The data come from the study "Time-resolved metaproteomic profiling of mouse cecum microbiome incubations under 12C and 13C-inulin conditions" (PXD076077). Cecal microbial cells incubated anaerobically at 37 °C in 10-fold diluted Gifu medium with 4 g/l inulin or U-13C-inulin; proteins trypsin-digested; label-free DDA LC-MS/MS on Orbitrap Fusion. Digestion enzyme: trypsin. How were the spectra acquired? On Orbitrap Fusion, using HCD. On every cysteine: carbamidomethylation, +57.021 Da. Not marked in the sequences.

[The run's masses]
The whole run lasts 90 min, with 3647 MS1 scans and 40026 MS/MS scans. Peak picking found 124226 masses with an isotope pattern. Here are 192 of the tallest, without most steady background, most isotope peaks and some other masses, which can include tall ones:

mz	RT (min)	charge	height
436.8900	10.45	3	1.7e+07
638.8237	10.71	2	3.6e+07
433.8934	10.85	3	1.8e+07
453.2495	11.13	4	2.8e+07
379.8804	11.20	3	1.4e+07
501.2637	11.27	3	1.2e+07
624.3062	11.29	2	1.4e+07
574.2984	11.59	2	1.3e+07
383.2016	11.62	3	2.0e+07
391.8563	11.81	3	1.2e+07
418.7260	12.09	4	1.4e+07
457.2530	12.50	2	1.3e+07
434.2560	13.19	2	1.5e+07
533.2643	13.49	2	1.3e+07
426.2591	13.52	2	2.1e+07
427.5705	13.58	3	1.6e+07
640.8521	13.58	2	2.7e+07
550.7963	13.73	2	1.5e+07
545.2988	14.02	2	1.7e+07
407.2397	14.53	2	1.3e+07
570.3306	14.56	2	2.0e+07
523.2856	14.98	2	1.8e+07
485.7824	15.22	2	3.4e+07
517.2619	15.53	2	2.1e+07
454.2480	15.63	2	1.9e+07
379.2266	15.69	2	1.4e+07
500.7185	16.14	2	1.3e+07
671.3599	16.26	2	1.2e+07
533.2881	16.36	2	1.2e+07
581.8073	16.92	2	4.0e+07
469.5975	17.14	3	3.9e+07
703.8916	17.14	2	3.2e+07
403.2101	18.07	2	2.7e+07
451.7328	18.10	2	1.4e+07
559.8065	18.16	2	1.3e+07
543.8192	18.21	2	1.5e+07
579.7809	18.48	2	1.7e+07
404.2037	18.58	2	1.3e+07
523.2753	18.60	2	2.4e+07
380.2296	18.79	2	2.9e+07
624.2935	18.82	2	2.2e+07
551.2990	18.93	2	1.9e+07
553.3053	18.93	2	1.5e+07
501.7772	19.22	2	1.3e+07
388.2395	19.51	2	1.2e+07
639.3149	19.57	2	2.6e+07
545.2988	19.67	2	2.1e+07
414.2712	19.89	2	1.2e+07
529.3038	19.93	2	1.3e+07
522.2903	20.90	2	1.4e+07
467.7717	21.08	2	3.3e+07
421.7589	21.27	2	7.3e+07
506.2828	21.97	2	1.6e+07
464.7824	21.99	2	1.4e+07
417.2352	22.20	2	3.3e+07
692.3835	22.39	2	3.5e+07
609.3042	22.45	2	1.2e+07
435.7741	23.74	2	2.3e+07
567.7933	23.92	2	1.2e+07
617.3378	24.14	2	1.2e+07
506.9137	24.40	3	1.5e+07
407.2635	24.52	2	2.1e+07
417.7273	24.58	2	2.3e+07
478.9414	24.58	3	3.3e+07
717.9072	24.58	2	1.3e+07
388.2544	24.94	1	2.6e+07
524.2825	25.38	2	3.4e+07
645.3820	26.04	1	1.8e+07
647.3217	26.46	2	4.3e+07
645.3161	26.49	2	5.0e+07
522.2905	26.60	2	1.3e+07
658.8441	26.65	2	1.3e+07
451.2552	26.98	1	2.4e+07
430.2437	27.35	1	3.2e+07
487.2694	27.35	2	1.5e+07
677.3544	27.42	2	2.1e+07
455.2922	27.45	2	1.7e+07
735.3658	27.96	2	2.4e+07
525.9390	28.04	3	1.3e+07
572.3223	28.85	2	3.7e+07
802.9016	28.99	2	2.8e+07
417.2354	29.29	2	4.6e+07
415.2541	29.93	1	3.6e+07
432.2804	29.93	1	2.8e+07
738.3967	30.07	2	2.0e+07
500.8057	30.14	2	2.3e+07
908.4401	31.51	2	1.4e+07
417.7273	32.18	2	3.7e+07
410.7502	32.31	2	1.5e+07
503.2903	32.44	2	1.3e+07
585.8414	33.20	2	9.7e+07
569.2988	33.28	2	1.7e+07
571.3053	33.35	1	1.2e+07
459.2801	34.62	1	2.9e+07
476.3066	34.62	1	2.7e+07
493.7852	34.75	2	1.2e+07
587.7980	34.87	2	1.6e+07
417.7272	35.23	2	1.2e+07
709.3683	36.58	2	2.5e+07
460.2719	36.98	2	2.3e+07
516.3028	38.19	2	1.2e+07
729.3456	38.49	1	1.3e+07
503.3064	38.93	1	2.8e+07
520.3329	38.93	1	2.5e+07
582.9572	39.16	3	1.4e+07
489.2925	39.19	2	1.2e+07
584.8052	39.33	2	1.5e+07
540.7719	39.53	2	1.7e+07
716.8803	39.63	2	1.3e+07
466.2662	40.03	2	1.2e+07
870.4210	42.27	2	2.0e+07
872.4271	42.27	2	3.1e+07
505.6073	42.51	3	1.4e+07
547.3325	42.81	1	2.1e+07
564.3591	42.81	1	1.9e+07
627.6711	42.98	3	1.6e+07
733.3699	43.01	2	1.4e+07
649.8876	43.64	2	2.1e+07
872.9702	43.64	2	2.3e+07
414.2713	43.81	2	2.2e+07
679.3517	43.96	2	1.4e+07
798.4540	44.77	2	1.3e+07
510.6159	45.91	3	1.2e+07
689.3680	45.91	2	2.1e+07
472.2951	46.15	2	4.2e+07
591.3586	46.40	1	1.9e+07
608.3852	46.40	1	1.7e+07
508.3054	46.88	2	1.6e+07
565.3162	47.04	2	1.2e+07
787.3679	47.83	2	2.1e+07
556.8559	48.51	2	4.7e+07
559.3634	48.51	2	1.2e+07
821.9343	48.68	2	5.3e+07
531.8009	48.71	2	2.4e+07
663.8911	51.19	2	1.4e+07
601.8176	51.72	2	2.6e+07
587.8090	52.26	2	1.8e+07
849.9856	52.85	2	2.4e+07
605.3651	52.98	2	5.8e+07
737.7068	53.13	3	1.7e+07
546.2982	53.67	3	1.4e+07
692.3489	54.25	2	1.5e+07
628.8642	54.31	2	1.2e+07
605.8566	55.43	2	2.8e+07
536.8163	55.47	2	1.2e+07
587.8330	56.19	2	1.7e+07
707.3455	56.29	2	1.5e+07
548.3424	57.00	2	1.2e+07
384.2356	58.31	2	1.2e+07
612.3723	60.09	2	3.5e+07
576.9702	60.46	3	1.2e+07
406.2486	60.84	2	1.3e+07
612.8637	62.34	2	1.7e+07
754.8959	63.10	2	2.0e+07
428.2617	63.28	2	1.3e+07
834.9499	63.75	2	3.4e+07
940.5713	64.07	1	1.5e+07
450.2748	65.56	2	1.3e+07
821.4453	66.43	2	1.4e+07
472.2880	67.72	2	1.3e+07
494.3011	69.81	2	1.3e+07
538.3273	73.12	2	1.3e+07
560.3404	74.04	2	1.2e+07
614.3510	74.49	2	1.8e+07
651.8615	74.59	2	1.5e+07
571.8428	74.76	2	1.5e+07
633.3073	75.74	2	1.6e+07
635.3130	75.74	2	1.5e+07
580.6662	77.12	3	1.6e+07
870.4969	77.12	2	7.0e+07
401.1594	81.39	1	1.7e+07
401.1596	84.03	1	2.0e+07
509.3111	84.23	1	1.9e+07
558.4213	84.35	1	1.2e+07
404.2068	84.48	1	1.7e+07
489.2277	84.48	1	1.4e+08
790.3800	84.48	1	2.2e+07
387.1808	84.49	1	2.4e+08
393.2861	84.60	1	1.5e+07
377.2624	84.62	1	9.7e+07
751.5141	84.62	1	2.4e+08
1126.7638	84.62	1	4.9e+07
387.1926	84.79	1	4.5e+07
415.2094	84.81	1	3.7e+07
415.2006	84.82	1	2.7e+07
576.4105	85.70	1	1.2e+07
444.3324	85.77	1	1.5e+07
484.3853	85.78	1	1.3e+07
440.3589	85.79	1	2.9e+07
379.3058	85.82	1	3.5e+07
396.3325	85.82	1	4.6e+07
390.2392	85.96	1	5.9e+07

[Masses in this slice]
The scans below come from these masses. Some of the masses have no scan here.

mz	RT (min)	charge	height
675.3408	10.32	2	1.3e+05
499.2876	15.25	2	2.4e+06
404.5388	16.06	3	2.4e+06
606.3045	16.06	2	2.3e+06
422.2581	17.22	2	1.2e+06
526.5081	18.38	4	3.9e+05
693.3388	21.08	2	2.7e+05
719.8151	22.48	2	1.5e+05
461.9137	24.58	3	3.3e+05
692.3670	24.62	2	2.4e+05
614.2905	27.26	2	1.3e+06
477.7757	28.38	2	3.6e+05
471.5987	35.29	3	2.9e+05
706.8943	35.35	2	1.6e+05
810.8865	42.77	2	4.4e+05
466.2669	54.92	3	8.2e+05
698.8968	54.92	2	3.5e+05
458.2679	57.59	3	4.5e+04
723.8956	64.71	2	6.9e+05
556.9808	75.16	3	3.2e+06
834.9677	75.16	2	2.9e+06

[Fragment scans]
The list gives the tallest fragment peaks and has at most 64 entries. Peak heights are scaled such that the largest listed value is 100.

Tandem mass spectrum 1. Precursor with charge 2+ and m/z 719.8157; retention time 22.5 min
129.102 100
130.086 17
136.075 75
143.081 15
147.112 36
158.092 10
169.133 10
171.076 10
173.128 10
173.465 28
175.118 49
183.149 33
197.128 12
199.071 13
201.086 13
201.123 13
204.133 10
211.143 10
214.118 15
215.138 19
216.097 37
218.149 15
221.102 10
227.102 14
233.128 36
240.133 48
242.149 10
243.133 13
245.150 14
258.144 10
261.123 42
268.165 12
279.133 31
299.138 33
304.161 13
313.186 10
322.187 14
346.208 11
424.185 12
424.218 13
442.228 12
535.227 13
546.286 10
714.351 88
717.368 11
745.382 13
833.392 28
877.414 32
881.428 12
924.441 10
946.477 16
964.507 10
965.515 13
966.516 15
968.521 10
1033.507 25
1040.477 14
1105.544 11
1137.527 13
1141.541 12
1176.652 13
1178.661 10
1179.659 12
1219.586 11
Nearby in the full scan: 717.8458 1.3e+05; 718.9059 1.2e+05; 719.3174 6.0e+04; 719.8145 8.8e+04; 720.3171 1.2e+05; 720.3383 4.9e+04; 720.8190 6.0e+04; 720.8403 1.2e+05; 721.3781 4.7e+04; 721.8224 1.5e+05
First choice: GDEPYYPVNNDR
Conf.: fairly high
Competing matches: -
Fragment annotation: Y immonium = 136.075; y1-NH3 = 158.092; y1 = 175.118; int. PYY = 424.185; y6 = 714.351; y7 = 877.414; y8 = 1040.477; y9 = 1137.527

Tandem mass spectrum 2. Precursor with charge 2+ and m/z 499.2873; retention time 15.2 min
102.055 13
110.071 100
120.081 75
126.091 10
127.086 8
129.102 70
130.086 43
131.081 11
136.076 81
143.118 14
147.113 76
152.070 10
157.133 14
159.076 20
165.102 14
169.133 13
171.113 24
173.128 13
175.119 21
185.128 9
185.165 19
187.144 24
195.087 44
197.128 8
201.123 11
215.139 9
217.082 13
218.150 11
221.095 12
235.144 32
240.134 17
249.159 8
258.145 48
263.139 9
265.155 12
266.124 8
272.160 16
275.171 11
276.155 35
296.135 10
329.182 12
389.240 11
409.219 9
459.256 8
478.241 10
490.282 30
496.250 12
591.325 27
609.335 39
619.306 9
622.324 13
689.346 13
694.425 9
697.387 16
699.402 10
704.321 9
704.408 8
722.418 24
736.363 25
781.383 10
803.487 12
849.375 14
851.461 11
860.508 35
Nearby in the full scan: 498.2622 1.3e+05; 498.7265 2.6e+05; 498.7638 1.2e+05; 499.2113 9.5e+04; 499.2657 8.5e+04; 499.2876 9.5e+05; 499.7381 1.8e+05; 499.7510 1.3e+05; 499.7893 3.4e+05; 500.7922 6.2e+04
First choice: HGTISLIEK
Conf.: high
Competing matches: -
Fragment annotation: E immonium = 102.055; H immonium = 110.071; y1-H2O = 129.102; y1-NH3 = 130.086; int. GT-CO = 131.081; y1 = 147.113; int. GT = 159.076; int. IS-CO = 173.128; int. TI-CO = 187.144; b2 = 195.087; int. TI-H2O = 197.128; int. IS = 201.123; int. TI = 215.139; y2-H2O = 258.145; int. GTI = 272.160; y2 = 276.155; b3 = 296.135; y3 = 389.240; b4 = 409.219; b5-H2O = 478.241; precursor-H2O++ = 490.282; b5 = 496.250; b6-H2O = 591.325; b6 = 609.335; a7 = 694.425; b7-H2O = 704.408; b7 = 722.418; y7 = 803.487; b8 = 851.461; y8 = 860.508

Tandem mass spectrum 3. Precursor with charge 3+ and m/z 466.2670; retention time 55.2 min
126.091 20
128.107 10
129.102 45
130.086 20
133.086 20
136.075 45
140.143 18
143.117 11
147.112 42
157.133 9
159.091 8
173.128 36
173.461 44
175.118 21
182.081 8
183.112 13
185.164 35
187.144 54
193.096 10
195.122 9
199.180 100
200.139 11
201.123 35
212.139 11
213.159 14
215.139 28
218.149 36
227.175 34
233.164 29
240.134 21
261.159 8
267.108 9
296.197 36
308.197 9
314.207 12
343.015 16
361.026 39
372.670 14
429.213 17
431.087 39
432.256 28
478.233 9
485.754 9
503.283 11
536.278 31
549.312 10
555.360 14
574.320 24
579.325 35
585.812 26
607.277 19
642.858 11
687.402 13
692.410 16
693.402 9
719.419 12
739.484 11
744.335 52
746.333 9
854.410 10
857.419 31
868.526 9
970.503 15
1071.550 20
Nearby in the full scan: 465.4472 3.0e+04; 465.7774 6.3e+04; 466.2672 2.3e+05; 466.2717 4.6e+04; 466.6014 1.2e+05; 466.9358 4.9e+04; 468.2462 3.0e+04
First choice: ILVTLLHEMEAK
Conf.: high
Competing matches: -
Fragment annotation: y1-H2O = 129.102; y1-NH3 = 130.086; y1 = 147.112; a2 = 199.180; y2-H2O = 200.139; y2-NH3 = 201.123; y2 = 218.149; b2 = 227.175; int. LVT-H2O = 296.197; int. LVT = 314.207; y6++ = 372.670; y7++ = 429.213; y4 = 478.233; y8++ = 485.754; y9++ = 536.278; y10++ = 585.812; y5 = 607.277; y6 = 744.335; y7 = 857.419; y8 = 970.503; y9 = 1071.550

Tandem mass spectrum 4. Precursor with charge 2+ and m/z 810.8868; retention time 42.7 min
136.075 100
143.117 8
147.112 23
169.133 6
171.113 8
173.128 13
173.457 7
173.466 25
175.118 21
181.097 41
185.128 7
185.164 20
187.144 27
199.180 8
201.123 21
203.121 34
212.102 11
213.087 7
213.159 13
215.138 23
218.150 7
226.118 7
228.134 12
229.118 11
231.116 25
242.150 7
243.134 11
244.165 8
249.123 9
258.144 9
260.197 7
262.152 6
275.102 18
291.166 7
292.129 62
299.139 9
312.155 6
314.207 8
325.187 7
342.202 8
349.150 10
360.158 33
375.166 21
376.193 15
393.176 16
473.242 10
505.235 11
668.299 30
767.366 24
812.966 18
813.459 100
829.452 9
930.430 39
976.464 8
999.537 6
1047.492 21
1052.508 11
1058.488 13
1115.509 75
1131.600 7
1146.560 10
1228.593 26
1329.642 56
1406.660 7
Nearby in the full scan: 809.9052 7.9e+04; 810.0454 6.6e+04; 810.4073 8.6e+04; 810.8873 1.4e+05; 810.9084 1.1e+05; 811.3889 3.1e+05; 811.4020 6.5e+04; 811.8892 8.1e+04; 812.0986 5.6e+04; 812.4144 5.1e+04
First choice: YQTLGQYVYENSR
Conf.: high
Competing matches: -
Fragment annotation: Y immonium = 136.075; int. LG-CO = 143.117; int. LG = 171.113; y1 = 175.118; int. TL-CO = 187.144; int. TL = 215.138; y2 = 262.152; b2-NH3 = 275.102; b2 = 292.129; int. GQY = 349.150; b3-H2O = 375.166; y3 = 376.193; b3 = 393.176; y4 = 505.235; y5 = 668.299; y6 = 767.366; y7 = 930.430; y8 = 1058.488; y9 = 1115.509; y10 = 1228.593; y11 = 1329.642

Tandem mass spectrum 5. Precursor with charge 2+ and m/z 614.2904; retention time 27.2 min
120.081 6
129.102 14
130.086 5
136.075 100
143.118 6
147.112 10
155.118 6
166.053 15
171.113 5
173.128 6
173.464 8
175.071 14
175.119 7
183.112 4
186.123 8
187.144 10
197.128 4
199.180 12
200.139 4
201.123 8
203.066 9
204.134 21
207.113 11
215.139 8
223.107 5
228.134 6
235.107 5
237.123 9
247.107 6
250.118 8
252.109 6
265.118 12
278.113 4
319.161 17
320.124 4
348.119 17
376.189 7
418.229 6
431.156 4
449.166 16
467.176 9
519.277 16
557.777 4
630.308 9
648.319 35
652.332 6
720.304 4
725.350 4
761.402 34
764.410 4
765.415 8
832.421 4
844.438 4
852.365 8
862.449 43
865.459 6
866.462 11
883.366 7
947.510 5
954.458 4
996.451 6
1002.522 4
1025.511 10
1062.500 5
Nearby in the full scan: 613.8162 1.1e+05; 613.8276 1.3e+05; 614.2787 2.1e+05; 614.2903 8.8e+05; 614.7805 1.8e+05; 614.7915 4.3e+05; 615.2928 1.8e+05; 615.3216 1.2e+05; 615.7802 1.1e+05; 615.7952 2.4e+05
First choice: DSYTIETVDGK
Conf.: high
Competing matches: -
Fragment annotation: y1-H2O = 129.102; y1-NH3 = 130.086; Y immonium = 136.075; y1 = 147.112; int. TV-CO = 173.128; a2 = 175.071; int. TV-H2O = 183.112; y2-H2O = 186.123; int. TI-CO = 187.144; int. TI-H2O = 197.128; int. TV = 201.123; b2 = 203.066; y2 = 204.134; int. TI = 215.139; int. YT-CO = 237.123; int. YT-H2O = 247.107; int. YT = 265.118; y3 = 319.161; b3-H2O = 348.119; y4 = 418.229; b4-H2O = 449.166; b4 = 467.176; y5 = 519.277; y6-H2O = 630.308; y6 = 648.319; y7 = 761.402; y8-H2O = 844.438; y8 = 862.449; y9 = 1025.511

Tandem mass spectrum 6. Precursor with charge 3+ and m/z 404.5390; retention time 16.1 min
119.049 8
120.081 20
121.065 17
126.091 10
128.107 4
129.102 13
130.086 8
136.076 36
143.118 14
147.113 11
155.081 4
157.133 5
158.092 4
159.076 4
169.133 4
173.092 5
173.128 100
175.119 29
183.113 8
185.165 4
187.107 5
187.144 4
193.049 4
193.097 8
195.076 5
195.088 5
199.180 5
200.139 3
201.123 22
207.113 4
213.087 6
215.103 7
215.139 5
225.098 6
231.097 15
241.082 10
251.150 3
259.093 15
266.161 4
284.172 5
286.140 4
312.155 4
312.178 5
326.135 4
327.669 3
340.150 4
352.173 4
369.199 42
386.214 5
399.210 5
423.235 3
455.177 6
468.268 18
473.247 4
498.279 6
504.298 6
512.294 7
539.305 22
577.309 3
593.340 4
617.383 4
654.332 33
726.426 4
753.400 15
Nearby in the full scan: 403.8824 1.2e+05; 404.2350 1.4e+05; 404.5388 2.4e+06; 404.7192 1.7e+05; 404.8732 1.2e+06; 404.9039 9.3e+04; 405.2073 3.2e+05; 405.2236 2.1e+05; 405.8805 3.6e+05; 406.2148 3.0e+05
First choice: SLDEIDAVGHR
Conf.: high
Competing matches: -
Fragment annotation: y1-NH3 = 158.092; a2 = 173.128; y1 = 175.119; b2-H2O = 183.113; int. GH = 195.088; b2 = 201.123; int. DAV = 286.140; y2 = 312.178; y6++ = 327.669; y3-NH3 = 352.173; y3 = 369.199; y4 = 468.268; y5 = 539.305; y6 = 654.332

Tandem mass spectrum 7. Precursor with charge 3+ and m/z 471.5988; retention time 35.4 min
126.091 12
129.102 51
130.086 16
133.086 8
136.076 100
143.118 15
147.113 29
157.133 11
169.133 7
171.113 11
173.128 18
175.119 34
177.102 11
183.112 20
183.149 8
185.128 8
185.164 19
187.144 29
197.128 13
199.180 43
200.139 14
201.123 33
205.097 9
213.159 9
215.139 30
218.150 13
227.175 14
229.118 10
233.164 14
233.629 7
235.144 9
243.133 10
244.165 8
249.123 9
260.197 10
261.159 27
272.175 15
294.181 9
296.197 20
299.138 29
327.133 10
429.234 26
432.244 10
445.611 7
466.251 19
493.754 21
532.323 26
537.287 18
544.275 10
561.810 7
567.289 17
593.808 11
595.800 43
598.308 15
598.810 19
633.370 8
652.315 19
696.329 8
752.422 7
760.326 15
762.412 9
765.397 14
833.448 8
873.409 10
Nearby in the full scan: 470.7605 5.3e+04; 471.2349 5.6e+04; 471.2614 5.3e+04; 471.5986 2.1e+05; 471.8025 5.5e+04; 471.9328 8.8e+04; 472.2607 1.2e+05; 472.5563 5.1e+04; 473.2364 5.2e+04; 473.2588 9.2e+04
Relative to scan 3, this peptide measures about 16.00 Da heavier. The peaks in common include that scan's b2, y1 and y2. Moved by the same mass, divided by the ion's charge: scan 3's y6 to 760.326, y7 to 873.409, y8++ to 493.754, y9++ to 544.275, y10++ to 593.808.
First choice: ILVTLLHEM[+15.9949]EAK
Conf.: high
Competing matches: -
Fragment annotation: y1-H2O = 129.102; y1-NH3 = 130.086; y1 = 147.113; a2 = 199.180; y2-H2O = 200.139; y2-NH3 = 201.123; y2 = 218.150; b2 = 227.175; y8++ = 493.754; y9++ = 544.275; y10-CH4SO++ = 561.810; y10++ = 593.808; y6-CH4SO = 696.329; y6 = 760.326; y7 = 873.409

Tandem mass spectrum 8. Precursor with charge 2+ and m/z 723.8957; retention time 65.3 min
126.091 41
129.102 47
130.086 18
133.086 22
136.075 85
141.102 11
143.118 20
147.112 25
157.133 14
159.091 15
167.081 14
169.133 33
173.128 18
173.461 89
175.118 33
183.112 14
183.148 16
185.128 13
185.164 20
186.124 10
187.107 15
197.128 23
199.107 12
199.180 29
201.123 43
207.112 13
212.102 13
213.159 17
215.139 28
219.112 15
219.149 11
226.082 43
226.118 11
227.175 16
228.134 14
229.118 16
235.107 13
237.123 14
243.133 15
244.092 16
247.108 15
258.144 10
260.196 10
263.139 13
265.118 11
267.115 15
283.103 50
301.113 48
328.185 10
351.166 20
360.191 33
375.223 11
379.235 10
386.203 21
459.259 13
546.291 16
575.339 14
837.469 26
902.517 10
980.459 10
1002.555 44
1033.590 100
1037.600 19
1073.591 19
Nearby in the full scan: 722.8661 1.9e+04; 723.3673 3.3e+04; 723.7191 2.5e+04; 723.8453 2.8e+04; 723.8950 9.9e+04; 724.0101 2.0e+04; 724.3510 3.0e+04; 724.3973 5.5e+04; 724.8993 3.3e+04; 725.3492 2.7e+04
First choice: ENGLPVYVSILDK
Conf.: low
Competing matches: ENGIPVYVSILDK (low)
Fragment annotation, taking the likeliest candidate: y1-H2O = 129.102; y1-NH3 = 130.086; Y immonium = 136.075; y1 = 147.112; b2-H2O = 226.082; b2 = 244.092; b3-H2O = 283.103; b3 = 301.113; int. PVY = 360.191; y3 = 375.223; int. PVYV = 459.259; int. PVYVS = 546.291; y5 = 575.339; y7 = 837.469; y9 = 1033.590

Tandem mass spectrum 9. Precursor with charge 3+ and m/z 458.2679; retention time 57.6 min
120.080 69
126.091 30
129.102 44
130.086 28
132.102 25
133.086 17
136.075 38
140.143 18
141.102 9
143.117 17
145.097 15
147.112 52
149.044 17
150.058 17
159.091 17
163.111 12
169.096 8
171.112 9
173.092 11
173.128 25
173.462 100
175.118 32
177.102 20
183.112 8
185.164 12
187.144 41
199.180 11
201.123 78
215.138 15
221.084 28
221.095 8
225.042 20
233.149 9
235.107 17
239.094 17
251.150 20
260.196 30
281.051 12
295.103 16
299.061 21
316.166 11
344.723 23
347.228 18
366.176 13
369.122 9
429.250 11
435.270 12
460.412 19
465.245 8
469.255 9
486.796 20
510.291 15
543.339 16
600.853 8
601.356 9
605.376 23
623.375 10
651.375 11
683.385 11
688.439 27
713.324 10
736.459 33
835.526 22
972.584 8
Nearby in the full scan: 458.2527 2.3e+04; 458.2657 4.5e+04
First choice: ATDLHVLLYSLK
Conf.: high
Competing matches: -
Fragment annotation: y1-H2O = 129.102; y1-NH3 = 130.086; Y immonium = 136.075; a2 = 145.097; y1 = 147.112; b2 = 173.092; y2 = 260.196; y3 = 347.228; int. DLH = 366.176; int. DLHV = 465.245; y8++ = 486.796; y4 = 510.291; y9++ = 543.339; y10++ = 600.853; y10++ M+1 = 601.356; y5 = 623.375; y11++ = 651.375; y6 = 736.459; y7 = 835.526; y8 = 972.584

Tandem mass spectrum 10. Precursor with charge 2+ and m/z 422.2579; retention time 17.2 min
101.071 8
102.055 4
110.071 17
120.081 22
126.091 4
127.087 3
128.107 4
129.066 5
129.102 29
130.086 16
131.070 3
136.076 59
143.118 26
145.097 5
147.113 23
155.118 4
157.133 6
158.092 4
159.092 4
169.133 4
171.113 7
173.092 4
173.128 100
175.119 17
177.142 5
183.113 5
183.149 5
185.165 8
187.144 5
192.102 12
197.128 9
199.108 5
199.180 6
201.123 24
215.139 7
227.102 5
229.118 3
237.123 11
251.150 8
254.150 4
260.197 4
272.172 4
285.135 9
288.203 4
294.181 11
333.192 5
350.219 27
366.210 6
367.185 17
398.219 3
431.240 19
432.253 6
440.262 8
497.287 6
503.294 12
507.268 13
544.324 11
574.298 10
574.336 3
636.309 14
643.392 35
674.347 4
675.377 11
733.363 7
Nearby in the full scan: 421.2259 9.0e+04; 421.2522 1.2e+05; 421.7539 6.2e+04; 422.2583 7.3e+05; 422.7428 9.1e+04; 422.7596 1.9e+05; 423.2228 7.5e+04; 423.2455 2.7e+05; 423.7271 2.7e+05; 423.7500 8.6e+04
First choice: TVVLHFK
Conf.: medium
Competing matches: TVVIHFK (very low)
Fragment annotation, taking the likeliest candidate: H immonium = 110.071; F immonium = 120.081; y1-H2O = 129.102; y1-NH3 = 130.086; y1 = 147.113; a2 = 173.128; b2-H2O = 183.113; b2 = 201.123; y2 = 294.181; int. VLH = 350.219; int. LHF = 398.219; y3 = 431.240; int. VLHF = 497.287; y4 = 544.324; y5 = 643.392

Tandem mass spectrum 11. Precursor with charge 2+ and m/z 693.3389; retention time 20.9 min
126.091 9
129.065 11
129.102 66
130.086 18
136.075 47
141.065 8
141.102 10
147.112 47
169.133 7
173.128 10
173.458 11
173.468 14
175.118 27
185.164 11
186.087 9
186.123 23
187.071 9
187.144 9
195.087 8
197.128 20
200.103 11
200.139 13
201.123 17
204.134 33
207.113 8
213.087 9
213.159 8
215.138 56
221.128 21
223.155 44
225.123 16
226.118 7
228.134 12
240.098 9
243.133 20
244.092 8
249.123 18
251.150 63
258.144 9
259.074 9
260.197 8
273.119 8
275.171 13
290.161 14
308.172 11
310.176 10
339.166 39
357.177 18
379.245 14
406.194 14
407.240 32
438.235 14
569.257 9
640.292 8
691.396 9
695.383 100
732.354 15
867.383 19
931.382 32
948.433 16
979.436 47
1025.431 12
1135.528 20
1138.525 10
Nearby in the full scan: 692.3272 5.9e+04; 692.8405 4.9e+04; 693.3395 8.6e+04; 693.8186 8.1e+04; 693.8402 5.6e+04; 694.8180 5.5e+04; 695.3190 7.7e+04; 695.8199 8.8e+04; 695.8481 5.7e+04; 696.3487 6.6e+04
First choice: HLGVPGEEEYAGK
Conf.: high
Competing matches: -
Fragment annotation: y1-H2O = 129.102; y1-NH3 = 130.086; Y immonium = 136.075; y1 = 147.112; y2-H2O = 186.123; y2 = 204.134; a2 = 223.155; b2 = 251.150; y3-NH3 = 258.144; y3 = 275.171; b3-H2O = 290.161; b3 = 308.172; a4 = 379.245; b4 = 407.240; y4 = 438.235; b9 = 948.433; y9 = 979.436; y11 = 1135.528

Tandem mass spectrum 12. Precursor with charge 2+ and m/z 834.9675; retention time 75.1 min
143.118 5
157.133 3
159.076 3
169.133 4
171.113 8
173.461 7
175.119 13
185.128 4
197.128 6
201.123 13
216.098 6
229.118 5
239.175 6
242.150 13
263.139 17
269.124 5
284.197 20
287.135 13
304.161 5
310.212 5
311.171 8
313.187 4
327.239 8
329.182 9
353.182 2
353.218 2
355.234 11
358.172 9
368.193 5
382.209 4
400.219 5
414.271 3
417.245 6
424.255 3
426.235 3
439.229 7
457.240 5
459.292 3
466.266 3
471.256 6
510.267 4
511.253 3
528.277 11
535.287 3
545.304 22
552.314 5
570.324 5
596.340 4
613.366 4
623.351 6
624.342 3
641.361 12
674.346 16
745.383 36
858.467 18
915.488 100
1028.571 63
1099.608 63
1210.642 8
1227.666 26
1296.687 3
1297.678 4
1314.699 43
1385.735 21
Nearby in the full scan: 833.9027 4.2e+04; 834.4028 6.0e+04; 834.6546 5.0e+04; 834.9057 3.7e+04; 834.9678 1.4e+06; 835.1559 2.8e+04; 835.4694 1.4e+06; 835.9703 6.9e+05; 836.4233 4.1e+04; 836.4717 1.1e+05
First choice: IGIASQALGLAEGALER
Conf.: high
Competing matches: -
Fragment annotation: a2 = 143.118; int. IA-CO = 157.133; int. AS = 159.076; b2 = 171.113; y1 = 175.119; int. IA = 185.128; int. SQ = 216.098; int. GIA = 242.150; b3 = 284.197; y2-NH3 = 287.135; y2 = 304.161; int. QAL = 313.187; a4 = 327.239; int. GIAS = 329.182; b4 = 355.234; int. ASQA = 358.172; y3-NH3 = 400.219; y3 = 417.245; b5-H2O = 424.255; y4-NH3 = 471.256; y5-NH3 = 528.277; y5 = 545.304; b6-H2O = 552.314; b6 = 570.324; a7 = 613.366; b7-H2O = 623.351; b7 = 641.361; y6 = 674.346; y7 = 745.383; y8 = 858.467; y9 = 915.488; y10 = 1028.571; y11 = 1099.608; y12-NH3 = 1210.642; y12 = 1227.666; y13-H2O = 1296.687; y13-NH3 = 1297.678; y13 = 1314.699; y14 = 1385.735

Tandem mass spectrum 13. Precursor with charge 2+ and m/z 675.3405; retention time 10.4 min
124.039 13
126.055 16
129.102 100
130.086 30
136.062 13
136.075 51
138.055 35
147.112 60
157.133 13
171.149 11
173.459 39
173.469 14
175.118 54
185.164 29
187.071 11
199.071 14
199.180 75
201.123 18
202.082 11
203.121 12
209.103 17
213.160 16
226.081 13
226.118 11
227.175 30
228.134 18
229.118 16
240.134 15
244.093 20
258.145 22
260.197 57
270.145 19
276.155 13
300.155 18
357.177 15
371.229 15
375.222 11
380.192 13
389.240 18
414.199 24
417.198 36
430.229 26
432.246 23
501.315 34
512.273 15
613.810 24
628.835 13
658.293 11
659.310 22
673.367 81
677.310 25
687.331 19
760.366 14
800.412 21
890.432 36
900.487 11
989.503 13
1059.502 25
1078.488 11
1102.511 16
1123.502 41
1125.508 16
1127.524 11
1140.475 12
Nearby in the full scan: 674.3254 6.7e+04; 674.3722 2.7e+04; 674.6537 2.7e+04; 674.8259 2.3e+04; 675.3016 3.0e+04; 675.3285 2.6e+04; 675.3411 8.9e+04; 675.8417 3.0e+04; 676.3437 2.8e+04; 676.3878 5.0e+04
First choice: IISGGQTM[+15.9949]NPSTK
Conf.: fairly high
Competing matches: -
Fragment annotation: y1-H2O = 129.102; y1-NH3 = 130.086; y1 = 147.112; a2 = 199.180; b2 = 227.175; b4 = 371.229; y4 = 432.246; y11-CH4SO = 1059.502; b11 = 1102.511; y11 = 1123.502

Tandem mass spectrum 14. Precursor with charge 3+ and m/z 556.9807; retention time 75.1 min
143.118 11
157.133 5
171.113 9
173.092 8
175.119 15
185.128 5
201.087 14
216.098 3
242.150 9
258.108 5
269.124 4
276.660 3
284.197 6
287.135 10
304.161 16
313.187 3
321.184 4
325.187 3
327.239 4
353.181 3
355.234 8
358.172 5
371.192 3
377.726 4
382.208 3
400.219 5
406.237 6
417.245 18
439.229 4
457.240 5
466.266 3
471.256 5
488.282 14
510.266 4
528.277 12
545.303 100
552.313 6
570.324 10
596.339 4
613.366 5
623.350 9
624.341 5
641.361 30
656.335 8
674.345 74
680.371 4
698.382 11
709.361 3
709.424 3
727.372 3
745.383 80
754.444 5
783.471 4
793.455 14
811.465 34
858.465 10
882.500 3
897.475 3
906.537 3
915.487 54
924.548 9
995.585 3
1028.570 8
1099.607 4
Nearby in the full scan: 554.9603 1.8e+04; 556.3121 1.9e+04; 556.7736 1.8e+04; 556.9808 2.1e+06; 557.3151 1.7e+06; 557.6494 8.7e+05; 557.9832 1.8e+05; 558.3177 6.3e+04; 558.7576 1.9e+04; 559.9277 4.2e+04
The same neutral mass as scan 12, at another charge and at about the same time. Shared peaks include scan 12's y3, y5, y6, y7, y8, y9, y10 and y11.
First choice: IGIASQALGLAEGALER
Conf.: high
Competing matches: -
Fragment annotation: a2 = 143.118; int. IA-CO = 157.133; b2 = 171.113; int. AE-CO = 173.092; y1 = 175.119; int. IA = 185.128; int. AE = 201.087; int. SQ = 216.098; int. GIA = 242.150; int. AEG = 258.108; b3 = 284.197; y2-NH3 = 287.135; y2 = 304.161; int. QAL = 313.187; a4 = 327.239; b4 = 355.234; int. ASQA = 358.172; int. GLAE = 371.192; y3-NH3 = 400.219; y3 = 417.245; y4-NH3 = 471.256; y4 = 488.282; y5-NH3 = 528.277; y5 = 545.303; b6-H2O = 552.313; b6 = 570.324; a7 = 613.366; b7-H2O = 623.350; b7-NH3 = 624.341; b7 = 641.361; y6-H2O = 656.335; y6 = 674.345; y7-H2O = 727.372; y7 = 745.383; b8 = 754.444; a9 = 783.471; b9-H2O = 793.455; b9 = 811.465; y8 = 858.465; y9-H2O = 897.475; b10-H2O = 906.537; y9 = 915.487; b10 = 924.548; b11 = 995.585; y10 = 1028.570; y11 = 1099.607

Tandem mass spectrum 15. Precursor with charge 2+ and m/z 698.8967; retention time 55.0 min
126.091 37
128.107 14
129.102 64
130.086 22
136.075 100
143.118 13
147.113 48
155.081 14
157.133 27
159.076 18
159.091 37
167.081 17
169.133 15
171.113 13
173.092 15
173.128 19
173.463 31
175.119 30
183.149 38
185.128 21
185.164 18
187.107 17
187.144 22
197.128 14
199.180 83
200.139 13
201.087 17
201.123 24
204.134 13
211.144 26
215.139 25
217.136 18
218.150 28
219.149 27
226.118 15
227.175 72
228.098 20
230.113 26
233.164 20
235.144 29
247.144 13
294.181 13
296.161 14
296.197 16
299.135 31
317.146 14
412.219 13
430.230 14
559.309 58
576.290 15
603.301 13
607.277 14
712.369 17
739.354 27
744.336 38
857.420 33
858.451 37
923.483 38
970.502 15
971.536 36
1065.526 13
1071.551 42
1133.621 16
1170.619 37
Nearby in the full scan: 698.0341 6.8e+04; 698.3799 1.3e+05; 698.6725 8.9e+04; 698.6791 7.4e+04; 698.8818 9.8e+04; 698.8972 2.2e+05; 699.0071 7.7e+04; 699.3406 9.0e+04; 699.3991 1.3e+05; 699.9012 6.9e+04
Same neutral mass as scan 3, at another charge and at about the same time. The peaks in common include that scan's b2, y1, y2, y5, y6, y7, y8 and y9.
First choice: ILVTLLHEMEAK
Conf.: high
Competing matches: -
Fragment annotation: y1-H2O = 129.102; y1-NH3 = 130.086; y1 = 147.113; a2 = 199.180; y2-H2O = 200.139; y2-NH3 = 201.123; y2 = 218.150; b2 = 227.175; y5 = 607.277; y6 = 744.336; y7 = 857.420; y8 = 970.502; y9 = 1071.551; y10 = 1170.619

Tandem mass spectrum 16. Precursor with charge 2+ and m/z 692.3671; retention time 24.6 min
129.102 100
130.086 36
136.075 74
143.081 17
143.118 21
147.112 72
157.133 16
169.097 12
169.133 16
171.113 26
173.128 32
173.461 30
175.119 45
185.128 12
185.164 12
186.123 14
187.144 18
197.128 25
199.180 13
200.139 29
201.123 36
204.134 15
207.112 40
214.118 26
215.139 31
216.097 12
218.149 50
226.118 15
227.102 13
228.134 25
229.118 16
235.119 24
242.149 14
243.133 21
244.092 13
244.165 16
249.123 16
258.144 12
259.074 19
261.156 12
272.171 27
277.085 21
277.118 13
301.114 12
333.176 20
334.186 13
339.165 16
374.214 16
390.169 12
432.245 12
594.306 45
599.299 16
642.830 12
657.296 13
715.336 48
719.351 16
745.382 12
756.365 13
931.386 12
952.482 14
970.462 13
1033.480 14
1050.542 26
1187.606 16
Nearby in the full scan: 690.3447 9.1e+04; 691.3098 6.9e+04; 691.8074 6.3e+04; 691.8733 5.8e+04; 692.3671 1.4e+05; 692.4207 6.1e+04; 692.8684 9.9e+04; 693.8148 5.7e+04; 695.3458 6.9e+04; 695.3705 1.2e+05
First choice: VPHGEYGIVVDAK
Conf.: high
Competing matches: -
Fragment annotation: y1-H2O = 129.102; y1-NH3 = 130.086; Y immonium = 136.075; y1 = 147.112; a2 = 169.133; b2 = 197.128; y2-H2O = 200.139; y2-NH3 = 201.123; y2 = 218.149; y3 = 333.176; b3 = 334.186; y4 = 432.245; y11++ = 594.306; y12++ = 642.830; b9 = 952.482; y10 = 1050.542; y11 = 1187.606

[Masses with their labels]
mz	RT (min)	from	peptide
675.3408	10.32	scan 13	IISGGQTM[+15.9949]NPSTK
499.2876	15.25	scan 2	HGTISLIEK
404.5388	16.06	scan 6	SLDEIDAVGHR
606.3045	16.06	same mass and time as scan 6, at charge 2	SLDEIDAVGHR
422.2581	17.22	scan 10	TVVLHFK (I or L uncertain)
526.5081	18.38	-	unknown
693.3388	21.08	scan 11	HLGVPGEEEYAGK
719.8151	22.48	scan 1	GDEPYYPVNNDR
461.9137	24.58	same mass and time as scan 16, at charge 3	VPHGEYGIVVDAK
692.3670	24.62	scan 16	VPHGEYGIVVDAK
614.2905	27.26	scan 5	DSYTIETVDGK
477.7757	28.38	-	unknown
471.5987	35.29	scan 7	ILVTLLHEM[+15.9949]EAK
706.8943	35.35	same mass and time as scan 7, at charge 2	ILVTLLHEM[+15.9949]EAK
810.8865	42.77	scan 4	YQTLGQYVYENSR
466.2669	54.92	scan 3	ILVTLLHEMEAK
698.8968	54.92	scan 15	ILVTLLHEMEAK
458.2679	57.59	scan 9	ATDLHVLLYSLK
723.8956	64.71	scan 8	ENGLPVYVSILDK (I or L uncertain)
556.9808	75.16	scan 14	IGIASQALGLAEGALER
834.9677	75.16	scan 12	IGIASQALGLAEGALER